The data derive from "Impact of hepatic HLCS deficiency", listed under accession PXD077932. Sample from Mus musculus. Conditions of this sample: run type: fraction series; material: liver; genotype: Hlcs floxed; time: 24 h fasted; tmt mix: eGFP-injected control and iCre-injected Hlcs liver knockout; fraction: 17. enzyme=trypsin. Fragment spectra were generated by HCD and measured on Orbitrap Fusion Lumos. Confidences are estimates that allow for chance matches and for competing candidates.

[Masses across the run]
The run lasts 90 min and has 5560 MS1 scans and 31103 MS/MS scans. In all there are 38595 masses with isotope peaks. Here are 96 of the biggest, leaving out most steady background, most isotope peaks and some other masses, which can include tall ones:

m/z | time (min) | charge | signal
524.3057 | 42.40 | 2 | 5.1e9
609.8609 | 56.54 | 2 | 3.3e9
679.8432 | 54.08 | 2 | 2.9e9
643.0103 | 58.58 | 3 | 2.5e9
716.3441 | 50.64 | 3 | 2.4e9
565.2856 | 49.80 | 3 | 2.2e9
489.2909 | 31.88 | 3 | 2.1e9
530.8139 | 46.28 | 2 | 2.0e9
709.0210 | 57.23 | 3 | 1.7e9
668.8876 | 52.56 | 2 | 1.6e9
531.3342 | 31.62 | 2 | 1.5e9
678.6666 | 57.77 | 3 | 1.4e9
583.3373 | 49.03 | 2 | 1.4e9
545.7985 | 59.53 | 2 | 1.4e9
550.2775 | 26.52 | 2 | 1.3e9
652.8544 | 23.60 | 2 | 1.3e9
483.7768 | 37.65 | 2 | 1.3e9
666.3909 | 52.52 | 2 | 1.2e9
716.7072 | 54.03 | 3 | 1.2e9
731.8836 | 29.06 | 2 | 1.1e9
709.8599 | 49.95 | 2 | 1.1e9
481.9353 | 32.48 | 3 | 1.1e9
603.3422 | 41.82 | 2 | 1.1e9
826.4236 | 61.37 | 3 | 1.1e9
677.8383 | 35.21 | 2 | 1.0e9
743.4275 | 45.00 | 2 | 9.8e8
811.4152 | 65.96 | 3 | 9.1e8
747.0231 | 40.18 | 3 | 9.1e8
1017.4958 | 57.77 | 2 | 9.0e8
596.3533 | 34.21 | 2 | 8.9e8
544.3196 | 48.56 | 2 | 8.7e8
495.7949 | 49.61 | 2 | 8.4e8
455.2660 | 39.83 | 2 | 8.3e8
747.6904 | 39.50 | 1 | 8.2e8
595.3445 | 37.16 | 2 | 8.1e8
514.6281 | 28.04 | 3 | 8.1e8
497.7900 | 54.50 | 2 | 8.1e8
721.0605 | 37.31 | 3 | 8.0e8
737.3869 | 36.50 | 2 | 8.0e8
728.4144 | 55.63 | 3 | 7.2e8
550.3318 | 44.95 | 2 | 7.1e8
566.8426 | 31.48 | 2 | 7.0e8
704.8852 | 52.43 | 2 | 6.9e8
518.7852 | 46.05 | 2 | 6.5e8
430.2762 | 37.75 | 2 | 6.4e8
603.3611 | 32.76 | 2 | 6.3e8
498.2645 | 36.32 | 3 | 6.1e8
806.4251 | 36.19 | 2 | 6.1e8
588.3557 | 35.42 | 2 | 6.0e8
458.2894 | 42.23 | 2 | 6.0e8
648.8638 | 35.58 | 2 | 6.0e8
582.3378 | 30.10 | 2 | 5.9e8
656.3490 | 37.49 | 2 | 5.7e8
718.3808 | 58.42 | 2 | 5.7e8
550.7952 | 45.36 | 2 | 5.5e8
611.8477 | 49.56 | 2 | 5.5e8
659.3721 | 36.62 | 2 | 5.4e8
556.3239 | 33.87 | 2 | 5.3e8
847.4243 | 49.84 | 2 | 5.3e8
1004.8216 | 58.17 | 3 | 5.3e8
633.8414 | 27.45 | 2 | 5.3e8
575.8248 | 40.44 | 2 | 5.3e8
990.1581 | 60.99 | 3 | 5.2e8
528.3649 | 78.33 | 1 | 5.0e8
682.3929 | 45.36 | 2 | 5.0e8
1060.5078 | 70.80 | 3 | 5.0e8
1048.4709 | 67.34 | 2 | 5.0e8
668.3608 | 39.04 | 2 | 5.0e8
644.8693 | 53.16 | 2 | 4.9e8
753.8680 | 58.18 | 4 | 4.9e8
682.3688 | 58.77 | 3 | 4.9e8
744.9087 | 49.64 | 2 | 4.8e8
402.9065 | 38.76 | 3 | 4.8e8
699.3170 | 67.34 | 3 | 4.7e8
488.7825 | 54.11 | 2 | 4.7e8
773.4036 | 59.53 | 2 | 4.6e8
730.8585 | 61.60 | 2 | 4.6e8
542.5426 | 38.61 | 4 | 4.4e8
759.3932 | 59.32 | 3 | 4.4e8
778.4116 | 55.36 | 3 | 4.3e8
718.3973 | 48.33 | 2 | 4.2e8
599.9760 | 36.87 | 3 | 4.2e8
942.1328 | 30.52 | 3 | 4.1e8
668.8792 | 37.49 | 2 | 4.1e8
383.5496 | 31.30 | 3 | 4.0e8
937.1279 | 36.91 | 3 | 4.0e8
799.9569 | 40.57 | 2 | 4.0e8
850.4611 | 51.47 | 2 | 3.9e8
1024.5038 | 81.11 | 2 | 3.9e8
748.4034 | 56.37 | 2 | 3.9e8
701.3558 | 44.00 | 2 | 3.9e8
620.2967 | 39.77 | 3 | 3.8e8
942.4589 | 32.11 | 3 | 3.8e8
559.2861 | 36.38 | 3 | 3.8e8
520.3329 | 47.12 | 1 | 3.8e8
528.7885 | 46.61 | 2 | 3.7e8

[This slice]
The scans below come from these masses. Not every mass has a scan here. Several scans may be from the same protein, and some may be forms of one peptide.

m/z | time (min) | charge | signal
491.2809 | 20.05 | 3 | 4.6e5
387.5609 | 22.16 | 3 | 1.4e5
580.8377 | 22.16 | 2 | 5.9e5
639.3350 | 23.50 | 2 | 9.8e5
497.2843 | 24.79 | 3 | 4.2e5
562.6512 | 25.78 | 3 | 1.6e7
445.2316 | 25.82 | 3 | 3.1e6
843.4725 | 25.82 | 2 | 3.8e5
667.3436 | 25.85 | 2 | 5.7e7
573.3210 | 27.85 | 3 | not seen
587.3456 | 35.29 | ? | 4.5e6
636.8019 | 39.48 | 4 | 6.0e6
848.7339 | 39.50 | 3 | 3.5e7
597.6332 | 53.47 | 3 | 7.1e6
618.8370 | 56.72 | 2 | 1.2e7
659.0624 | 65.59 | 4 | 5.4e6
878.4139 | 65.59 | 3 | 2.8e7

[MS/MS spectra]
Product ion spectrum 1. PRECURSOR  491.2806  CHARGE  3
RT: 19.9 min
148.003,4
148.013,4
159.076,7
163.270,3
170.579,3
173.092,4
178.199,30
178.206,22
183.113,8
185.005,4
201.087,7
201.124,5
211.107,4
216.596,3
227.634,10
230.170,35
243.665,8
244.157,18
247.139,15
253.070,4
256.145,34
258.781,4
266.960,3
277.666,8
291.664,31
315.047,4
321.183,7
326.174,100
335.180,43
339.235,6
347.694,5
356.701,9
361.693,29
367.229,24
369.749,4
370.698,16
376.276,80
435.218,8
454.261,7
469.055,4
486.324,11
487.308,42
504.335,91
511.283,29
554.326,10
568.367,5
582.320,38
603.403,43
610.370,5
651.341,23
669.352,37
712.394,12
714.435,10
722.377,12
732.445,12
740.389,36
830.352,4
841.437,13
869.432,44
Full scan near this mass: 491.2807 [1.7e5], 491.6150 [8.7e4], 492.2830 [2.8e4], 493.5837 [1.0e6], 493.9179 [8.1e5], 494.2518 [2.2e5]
Top hit: [TMT6plex]-HSGASAEVQK[TMT6plex] - high, 99%
Protein: DnaJ homolog subfamily C member 7 (Dnajc7, Q9QYI3)
Explained peaks:
mz,ion
376.276,y1
504.335,y2
603.403,y3
732.445,y4
367.229,b1
454.261,b2
227.634,b2(2+)
511.283,b3
256.145,b3(2+)
582.320,b4
291.664,b4(2+)
669.352,b5
335.180,b5(2+)
740.389,b6
370.698,b6(2+)
869.432,b7
435.218,b7(2+)
486.324,y2-H2O
487.308,y2-NH3
244.157,y2-NH3(2+)
714.435,y4-H2O
247.139,b3-H2O(2+)
651.341,b5-H2O
326.174,b5-H2O(2+)
722.377,b6-H2O
361.693,b6-H2O(2+)
339.235,a1
554.326,a4
712.394,a6
841.437,a7
159.076,int. AS
173.092,int. AE-CO
201.087,int. AE
230.170,cleaved tag

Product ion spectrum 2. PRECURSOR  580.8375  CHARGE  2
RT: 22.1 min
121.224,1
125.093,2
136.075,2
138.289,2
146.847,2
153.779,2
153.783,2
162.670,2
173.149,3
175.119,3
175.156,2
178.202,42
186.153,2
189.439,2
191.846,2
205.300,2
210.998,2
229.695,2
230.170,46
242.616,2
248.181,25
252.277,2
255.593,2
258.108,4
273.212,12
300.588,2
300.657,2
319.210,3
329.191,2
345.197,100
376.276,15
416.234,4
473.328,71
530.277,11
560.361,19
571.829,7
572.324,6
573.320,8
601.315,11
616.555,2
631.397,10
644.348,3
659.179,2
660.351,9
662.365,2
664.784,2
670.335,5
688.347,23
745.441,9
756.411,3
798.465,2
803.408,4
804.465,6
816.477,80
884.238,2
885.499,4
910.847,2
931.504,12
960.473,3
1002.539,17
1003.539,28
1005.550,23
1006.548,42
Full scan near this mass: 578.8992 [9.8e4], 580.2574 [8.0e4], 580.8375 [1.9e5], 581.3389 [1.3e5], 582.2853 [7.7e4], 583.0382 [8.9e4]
Top hit: [TMT6plex]-N[Deamidated]ANASPK[TMT6plex] - high, 99%
Protein: Interferon-activable protein 204 (Ifi204, P0DOV2) (or a close relative)
Explained peaks:
mz,ion
376.276,y1
473.328,y2
560.361,y3
631.397,y4
745.441,y5
816.477,y6
345.197,b1
416.234,b2
530.277,b3
601.315,b4
688.347,b5
798.465,y6-H2O
670.335,b5-H2O
573.320,a4
660.351,a5
571.829,precursor-H2O(2+)
572.324,precursor-NH3(2+)
230.170,cleaved tag

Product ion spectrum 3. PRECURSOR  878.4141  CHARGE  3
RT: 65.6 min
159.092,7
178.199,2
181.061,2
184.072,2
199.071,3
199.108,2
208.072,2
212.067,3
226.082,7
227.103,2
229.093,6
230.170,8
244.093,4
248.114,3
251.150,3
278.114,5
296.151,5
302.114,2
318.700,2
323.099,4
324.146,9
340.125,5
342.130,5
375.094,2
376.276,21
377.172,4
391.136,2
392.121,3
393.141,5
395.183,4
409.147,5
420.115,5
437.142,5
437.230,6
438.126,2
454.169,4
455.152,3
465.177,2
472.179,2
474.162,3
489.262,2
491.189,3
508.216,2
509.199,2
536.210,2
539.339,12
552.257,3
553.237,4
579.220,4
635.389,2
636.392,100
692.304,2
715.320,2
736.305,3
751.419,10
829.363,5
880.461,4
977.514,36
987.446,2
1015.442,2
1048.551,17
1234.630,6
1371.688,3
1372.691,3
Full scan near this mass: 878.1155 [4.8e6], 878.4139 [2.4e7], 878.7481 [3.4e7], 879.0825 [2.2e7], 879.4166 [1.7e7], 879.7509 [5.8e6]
Top hit: ENNNVNYDWIHWAPEDPYK[TMT6plex] - high, 99%
Protein: 1,4-alpha-glucan-branching enzyme (Gbe1, Q9D6Y9)
Explained peaks:
mz,ion
376.276,y1
539.339,y2
636.392,y3
318.700,y3(2+)
751.419,y4
880.461,y5
977.514,y6
489.262,y6(2+)
1048.551,y7
1234.630,y8
1371.688,y9
244.093,b2
472.179,b4
226.082,b2-H2O
340.125,b3-H2O
454.169,b4-H2O
455.152,b4-NH3
553.237,b5-H2O
199.108,int. PE-CO
227.103,int. PE
229.093,int. NN
251.150,int. IH
278.114,int. NY
296.151,int. HW-CO
302.114,int. DW
324.146,int. HW
342.130,int. PED
393.141,int. NYD
395.183,int. HWA
437.230,int. WIH
465.177,int. YDW
552.257,int. DWIH
579.220,int. NYDW
159.092,immonium W
230.170,cleaved tag
1372.691,y9 13C

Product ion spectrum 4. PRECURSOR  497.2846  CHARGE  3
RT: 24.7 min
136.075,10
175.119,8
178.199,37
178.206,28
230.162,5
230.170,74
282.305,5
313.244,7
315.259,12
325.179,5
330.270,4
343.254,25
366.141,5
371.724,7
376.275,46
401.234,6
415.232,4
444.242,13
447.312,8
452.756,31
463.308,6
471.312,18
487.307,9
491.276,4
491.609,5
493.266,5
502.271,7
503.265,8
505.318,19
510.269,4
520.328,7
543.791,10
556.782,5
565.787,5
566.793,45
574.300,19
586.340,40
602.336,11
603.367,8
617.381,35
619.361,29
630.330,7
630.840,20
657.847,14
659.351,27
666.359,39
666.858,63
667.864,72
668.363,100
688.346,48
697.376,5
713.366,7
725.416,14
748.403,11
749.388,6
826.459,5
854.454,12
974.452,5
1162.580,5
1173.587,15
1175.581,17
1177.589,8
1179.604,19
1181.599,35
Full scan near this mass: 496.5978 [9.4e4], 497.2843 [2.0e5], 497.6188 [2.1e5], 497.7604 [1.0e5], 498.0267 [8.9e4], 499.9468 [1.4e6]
Top hit: [TMT6plex]-IQDRENEK[TMT6plex] - high, 99%
Protein: SWI/SNF complex subunit SMARCC1 (Smarcc1, P97496)
Explained peaks:
mz,ion
376.275,y1
505.318,y2
619.361,y3
748.403,y4
452.756,y5(2+)
510.269,y6(2+)
574.300,y7(2+)
343.254,b1
471.312,b2
586.340,b3
371.724,b4(2+)
493.266,b6(2+)
487.307,y2-H2O
602.336,y3-NH3
444.242,y5-NH3(2+)
565.787,y7-NH3(2+)
725.416,b4-NH3
854.454,b5-NH3
315.259,a1
491.276,precursor-H2O(3+)
491.609,precursor-NH3(3+)
230.170,cleaved tag

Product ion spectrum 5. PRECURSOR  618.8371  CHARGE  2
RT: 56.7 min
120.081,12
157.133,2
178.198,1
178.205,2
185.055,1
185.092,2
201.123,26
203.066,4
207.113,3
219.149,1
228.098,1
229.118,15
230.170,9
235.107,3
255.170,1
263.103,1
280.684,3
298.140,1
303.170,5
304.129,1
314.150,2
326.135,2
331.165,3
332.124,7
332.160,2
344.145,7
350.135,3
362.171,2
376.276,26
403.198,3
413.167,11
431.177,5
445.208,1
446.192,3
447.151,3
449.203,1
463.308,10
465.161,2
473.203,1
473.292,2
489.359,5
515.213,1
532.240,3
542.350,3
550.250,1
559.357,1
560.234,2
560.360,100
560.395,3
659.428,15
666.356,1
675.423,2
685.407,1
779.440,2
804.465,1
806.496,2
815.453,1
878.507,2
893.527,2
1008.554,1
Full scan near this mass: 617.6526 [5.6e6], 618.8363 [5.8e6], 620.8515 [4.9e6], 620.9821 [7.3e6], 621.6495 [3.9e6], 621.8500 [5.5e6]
Top hit: DIDSFVPSK[TMT6plex] - high, 99%
Protein: Dihydrolipoyllysine-residue acetyltransferase component of pyruvate dehydrogenase complex, mitochondrial (Dlat, Q8BMF4)
Explained peaks:
mz,ion
376.276,y1
463.308,y2
560.360,y3
659.428,y4
806.496,y5
893.527,y6
1008.554,y7
229.118,b2
344.145,b3
431.177,b4
542.350,y3-H2O
326.135,b3-H2O
413.167,b4-H2O
560.234,b5-H2O
201.123,a2
185.055,int. DS-H2O
185.092,int. PS
203.066,int. DS
207.113,int. SF-CO
235.107,int. SF
332.124,int. DSF-H2O
350.135,int. DSF
449.203,int. DSFV
120.081,immonium F
230.170,cleaved tag

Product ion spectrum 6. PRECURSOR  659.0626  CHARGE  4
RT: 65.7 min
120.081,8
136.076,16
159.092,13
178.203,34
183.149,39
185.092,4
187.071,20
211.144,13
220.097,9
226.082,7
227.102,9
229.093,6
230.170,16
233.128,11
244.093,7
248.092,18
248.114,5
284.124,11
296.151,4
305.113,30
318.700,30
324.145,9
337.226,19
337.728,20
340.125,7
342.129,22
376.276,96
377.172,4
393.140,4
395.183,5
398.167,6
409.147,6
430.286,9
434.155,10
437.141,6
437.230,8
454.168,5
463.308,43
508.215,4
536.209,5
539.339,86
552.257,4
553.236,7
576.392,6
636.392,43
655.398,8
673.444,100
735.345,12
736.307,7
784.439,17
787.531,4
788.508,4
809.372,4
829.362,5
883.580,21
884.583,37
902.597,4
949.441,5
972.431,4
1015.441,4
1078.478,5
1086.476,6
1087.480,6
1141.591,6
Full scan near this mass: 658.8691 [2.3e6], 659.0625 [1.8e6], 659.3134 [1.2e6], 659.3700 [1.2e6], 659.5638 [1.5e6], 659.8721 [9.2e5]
The same neutral mass as scan 3, in a different charge state and at about the same time. The peaks in common include that scan's b2, y1, y2, y3 and y3(2+).
Top hit: ENNNVNYDWIHWAPEDPYK[TMT6plex] - low, 60%
Protein: 1,4-alpha-glucan-branching enzyme (Gbe1, Q9D6Y9), if the peptide is right
Explained peaks:
mz,ion
376.276,y1
539.339,y2
636.392,y3
318.700,y3(2+)
244.093,b2
226.082,b2-H2O
340.125,b3-H2O
454.168,b4-H2O
553.236,b5-H2O
342.129,int. PED
393.140,int. NYD
395.183,int. HWA
437.230,int. WIH
552.257,int. DWIH
136.076,immonium Y
159.092,immonium W
230.170,cleaved tag

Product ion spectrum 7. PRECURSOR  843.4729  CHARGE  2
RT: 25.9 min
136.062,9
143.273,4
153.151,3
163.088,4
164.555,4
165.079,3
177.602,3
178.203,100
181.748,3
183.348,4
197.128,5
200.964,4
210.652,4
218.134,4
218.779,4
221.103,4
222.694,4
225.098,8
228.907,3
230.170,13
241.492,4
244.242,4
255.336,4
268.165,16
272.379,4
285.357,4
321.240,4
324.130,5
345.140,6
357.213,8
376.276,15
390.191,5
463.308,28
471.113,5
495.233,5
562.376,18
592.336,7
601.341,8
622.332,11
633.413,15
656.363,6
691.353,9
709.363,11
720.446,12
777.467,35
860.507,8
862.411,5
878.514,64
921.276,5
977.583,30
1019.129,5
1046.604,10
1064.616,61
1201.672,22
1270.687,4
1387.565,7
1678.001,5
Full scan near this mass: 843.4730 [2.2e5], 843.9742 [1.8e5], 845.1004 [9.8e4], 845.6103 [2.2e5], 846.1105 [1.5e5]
Top hit: ITAAQHSVTGSAVSK[TMT6plex] - high, 99%
Protein: Phosphatidylinositol-binding clathrin assembly protein (Picalm, Q7M6Y3)
Explained peaks:
mz,ion
376.276,y1
463.308,y2
562.376,y3
633.413,y4
720.446,y5
777.467,y6
878.514,y7
977.583,y8
1064.616,y9
1201.672,y10
601.341,y10(2+)
357.213,b4
622.332,b6
709.363,b7
860.507,y7-H2O
1046.604,y9-H2O
592.336,y10-H2O(2+)
656.363,y11-H2O(2+)
197.128,b2-H2O
268.165,b3-H2O
691.353,b7-H2O
225.098,int. HS
230.170,cleaved tag

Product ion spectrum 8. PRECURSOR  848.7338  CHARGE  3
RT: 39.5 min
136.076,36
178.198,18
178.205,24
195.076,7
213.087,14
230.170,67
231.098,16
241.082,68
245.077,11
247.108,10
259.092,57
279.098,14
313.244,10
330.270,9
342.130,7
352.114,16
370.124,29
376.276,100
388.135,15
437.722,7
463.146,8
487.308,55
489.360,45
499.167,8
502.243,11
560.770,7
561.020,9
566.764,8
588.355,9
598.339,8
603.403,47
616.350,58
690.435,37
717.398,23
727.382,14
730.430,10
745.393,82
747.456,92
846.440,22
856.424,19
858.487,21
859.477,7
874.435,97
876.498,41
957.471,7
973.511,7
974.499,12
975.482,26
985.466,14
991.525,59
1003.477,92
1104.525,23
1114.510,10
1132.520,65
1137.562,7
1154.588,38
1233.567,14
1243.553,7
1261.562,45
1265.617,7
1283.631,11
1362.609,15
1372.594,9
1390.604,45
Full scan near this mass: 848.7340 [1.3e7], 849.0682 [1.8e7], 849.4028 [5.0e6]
Top hit: [TMT6plex]-KEEEEEEEEYDEGSNLK[TMT6plex] - fairly high, 90% or K[TMT6plex]EEEEEEEEYDEGSNLK[TMT6plex] - very low, 10%
Protein: Malectin (Mlec, Q6ZQI3)
Explained peaks for the first candidate:
mz,ion
376.276,y1
489.360,y2
603.403,y3
690.435,y4
747.456,y5
876.498,y6
991.525,y7
1154.588,y8
1283.631,y9
487.308,b2
616.350,b3
745.393,b4
874.435,b5
437.722,b5(2+)
1003.477,b6
502.243,b6(2+)
1132.520,b7
566.764,b7(2+)
1261.562,b8
1390.604,b9
730.430,y5-NH3
858.487,y6-H2O
859.477,y6-NH3
973.511,y7-H2O
974.499,y7-NH3
1137.562,y8-NH3
1265.617,y9-H2O
598.339,b3-H2O
727.382,b4-H2O
856.424,b5-H2O
985.466,b6-H2O
1114.510,b7-H2O
1243.553,b8-H2O
1372.594,b9-H2O
330.270,a1
588.355,a3
717.398,a4
846.440,a5
975.482,a6
1104.525,a7
1233.567,a8
1362.609,a9
231.098,int. EE-CO
241.082,int. EE-H2O
245.077,int. DE
259.092,int. EE
279.098,int. YD
370.124,int. EEE-H2O
388.135,int. EEE
136.076,immonium Y
230.170,cleaved tag

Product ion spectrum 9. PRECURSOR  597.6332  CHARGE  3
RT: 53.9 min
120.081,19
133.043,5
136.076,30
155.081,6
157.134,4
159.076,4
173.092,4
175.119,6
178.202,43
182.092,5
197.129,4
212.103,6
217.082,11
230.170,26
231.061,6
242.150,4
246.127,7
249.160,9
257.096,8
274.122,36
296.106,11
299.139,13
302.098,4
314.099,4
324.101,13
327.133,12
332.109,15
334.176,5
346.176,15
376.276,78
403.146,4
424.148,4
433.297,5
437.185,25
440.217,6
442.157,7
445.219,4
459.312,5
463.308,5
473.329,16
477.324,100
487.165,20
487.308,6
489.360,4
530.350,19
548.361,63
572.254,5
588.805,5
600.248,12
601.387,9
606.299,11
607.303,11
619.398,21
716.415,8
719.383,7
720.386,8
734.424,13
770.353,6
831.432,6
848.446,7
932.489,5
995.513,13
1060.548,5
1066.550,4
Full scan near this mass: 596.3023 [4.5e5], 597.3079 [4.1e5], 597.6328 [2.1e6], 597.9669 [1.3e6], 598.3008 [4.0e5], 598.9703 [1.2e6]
Top hit: LC[Carbamidomethyl]YYIGATDDAATK[TMT6plex] - high, 99%
Protein: Mesencephalic astrocyte-derived neurotrophic factor (Manf, Q9CXI5)
Explained peaks:
mz,ion
376.276,y1
477.324,y2
548.361,y3
619.398,y4
734.424,y5
274.122,b2
437.185,b3
600.248,b4
770.353,b6
459.312,y2-H2O
530.350,y3-H2O
601.387,y4-H2O
716.415,y5-H2O
932.489,y7-H2O
1060.548,y9-H2O
246.127,a2
572.254,a4
155.081,int. AT-H2O
173.092,int. AT
217.082,int. TD
231.061,int. DD
242.150,int. IGA
296.106,int. C[Carbamidomethyl]Y-CO
299.139,int. YY-CO
302.098,int. DDA
314.099,int. TDD-H2O
324.101,int. C[Carbamidomethyl]Y
327.133,int. YY
332.109,int. TDD
334.176,int. YIG
403.146,int. ATDD
440.217,int. YYI
487.165,int. C[Carbamidomethyl]YY
133.043,immonium C(cam)
136.076,immonium Y
230.170,cleaved tag

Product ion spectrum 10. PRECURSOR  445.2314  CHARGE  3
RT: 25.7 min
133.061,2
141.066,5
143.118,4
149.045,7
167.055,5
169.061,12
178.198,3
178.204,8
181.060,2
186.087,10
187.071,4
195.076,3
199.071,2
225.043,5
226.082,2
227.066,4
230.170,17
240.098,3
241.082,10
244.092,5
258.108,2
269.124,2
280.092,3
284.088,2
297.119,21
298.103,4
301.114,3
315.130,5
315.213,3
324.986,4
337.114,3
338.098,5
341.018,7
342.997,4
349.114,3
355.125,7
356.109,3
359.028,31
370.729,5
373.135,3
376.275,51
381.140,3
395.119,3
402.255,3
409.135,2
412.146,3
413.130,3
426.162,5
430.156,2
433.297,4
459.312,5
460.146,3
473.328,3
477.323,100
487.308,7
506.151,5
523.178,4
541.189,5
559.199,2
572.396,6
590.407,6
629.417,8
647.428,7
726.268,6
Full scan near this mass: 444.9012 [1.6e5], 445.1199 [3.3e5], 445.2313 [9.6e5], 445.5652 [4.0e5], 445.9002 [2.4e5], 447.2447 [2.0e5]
Top hit: EGQEDQGLTK[TMT6plex] - high, 99%
Protein: Polypyrimidine tract-binding protein 1 (Ptbp1, P17225) (or a close relative)
Explained peaks:
mz,ion
376.275,y1
477.323,y2
590.407,y3
647.428,y4
187.071,b2
315.130,b3
559.199,b5
459.312,y2-H2O
572.396,y3-H2O
629.417,y4-H2O
315.213,y4-H2O(2+)
169.061,b2-H2O
297.119,b3-H2O
298.103,b3-NH3
426.162,b4-H2O
541.189,b5-H2O
726.268,b7-H2O
186.087,int. GQ
240.098,int. QE-H2O
244.092,int. DQ
258.108,int. QE
301.114,int. DQG
355.125,int. QED-H2O
373.135,int. QED
430.156,int. GQED
230.170,cleaved tag

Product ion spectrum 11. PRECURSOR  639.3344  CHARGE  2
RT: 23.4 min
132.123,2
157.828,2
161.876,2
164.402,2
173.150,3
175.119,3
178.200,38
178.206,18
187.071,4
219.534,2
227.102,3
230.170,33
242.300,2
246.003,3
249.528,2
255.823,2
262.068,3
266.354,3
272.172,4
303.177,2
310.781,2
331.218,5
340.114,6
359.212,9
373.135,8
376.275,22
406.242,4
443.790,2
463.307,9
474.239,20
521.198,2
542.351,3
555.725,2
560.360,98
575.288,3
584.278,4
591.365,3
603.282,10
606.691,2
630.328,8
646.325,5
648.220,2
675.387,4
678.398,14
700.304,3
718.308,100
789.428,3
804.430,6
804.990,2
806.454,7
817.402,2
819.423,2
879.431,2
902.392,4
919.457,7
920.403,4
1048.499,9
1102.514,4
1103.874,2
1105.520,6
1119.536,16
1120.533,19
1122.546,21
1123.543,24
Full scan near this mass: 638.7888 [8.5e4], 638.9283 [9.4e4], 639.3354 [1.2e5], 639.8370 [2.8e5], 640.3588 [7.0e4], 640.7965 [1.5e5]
Top hit: [TMT6plex]-EDEDPSK[TMT6plex] - high, 99%
Protein: SWI/SNF complex subunit SMARCC1 (Smarcc1, P97496)
Explained peaks:
mz,ion
376.275,y1
463.307,y2
560.360,y3
675.387,y4
804.430,y5
919.457,y6
359.212,b1
474.239,b2
603.282,b3
718.308,b4
902.392,b6
542.351,y3-H2O
700.304,b4-H2O
331.218,a1
575.288,a3
630.328,precursor-H2O(2+)
230.170,cleaved tag

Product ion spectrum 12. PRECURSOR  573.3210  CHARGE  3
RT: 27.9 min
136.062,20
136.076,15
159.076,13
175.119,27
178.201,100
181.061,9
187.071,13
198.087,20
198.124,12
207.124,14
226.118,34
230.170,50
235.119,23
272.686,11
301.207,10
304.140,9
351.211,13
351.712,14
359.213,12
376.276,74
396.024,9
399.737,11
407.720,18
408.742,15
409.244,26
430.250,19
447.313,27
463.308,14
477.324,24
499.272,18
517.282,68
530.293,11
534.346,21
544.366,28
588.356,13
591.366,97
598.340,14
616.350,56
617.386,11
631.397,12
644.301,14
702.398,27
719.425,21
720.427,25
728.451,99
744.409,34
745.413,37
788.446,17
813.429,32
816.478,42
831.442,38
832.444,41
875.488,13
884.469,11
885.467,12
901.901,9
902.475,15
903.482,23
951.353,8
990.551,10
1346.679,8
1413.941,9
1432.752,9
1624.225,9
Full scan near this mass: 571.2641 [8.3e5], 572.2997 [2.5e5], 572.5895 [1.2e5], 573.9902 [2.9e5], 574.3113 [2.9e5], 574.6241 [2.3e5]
Top hit: [TMT6plex]-EASVQSAPQGGTK[TMT6plex] - high, 99%
Protein: Solute carrier family 22 member 18 (Slc67a1, Q78KK3)
Explained peaks:
mz,ion
376.276,y1
477.324,y2
534.346,y3
591.366,y4
719.425,y5
816.478,y6
408.742,y6(2+)
359.213,b1
430.250,b2
517.282,b3
616.350,b4
744.409,b5
831.442,b6
902.475,b7
702.398,y5-NH3
351.211,y5-H2O(2+)
399.737,y6-H2O(2+)
499.272,b3-H2O
598.340,b4-H2O
813.429,b6-H2O
884.469,b7-H2O
588.356,a4
159.076,int. AS
198.124,int. PQ-CO
226.118,int. PQ
230.170,cleaved tag
885.467,b7-H2O 13C

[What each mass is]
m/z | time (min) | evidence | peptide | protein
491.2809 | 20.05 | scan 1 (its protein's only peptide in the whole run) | [TMT6plex]-HSGASAEVQK[TMT6plex] | Dnajc7 (rests on one peptide)
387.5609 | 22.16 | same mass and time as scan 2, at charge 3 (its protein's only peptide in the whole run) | [TMT6plex]-N[Deamidated]ANASPK[TMT6plex] | Ifi204 (or a close relative) (rests on one peptide)
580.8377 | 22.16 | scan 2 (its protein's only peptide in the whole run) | [TMT6plex]-N[Deamidated]ANASPK[TMT6plex] | Ifi204 (or a close relative) (rests on one peptide)
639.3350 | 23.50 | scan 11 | [TMT6plex]-EDEDPSK[TMT6plex] | Smarcc1
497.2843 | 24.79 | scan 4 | [TMT6plex]-IQDRENEK[TMT6plex] | Smarcc1
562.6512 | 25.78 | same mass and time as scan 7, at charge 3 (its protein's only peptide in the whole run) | ITAAQHSVTGSAVSK[TMT6plex] | Picalm (rests on one peptide)
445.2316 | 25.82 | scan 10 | EGQEDQGLTK[TMT6plex] | Ptbp1 (or a close relative)
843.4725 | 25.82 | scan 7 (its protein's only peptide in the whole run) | ITAAQHSVTGSAVSK[TMT6plex] | Picalm (rests on one peptide)
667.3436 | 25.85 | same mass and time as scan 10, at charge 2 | EGQEDQGLTK[TMT6plex] | Ptbp1 (or a close relative)
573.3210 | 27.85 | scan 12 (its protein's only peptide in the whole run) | [TMT6plex]-EASVQSAPQGGTK[TMT6plex] | Slc67a1 (rests on one peptide)
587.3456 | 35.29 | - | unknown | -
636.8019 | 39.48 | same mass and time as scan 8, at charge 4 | [TMT6plex]-KEEEEEEEEYDEGSNLK[TMT6plex] (site uncertain) | Mlec
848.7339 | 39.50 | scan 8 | [TMT6plex]-KEEEEEEEEYDEGSNLK[TMT6plex] (site uncertain) | Mlec
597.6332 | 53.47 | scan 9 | LC[Carbamidomethyl]YYIGATDDAATK[TMT6plex] | Manf
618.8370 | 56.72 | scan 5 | DIDSFVPSK[TMT6plex] | Dlat
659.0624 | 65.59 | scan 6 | ENNNVNYDWIHWAPEDPYK[TMT6plex] (uncertain) | Gbe1, if the peptide is right
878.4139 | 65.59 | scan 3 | ENNNVNYDWIHWAPEDPYK[TMT6plex] | Gbe1

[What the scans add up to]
- Scans 4 and 11: 2 peptides of SWI/SNF complex subunit SMARCC1 (Smarcc1, P97496). These scans cover residues 421-427 and 806-813 of its 1104 residues.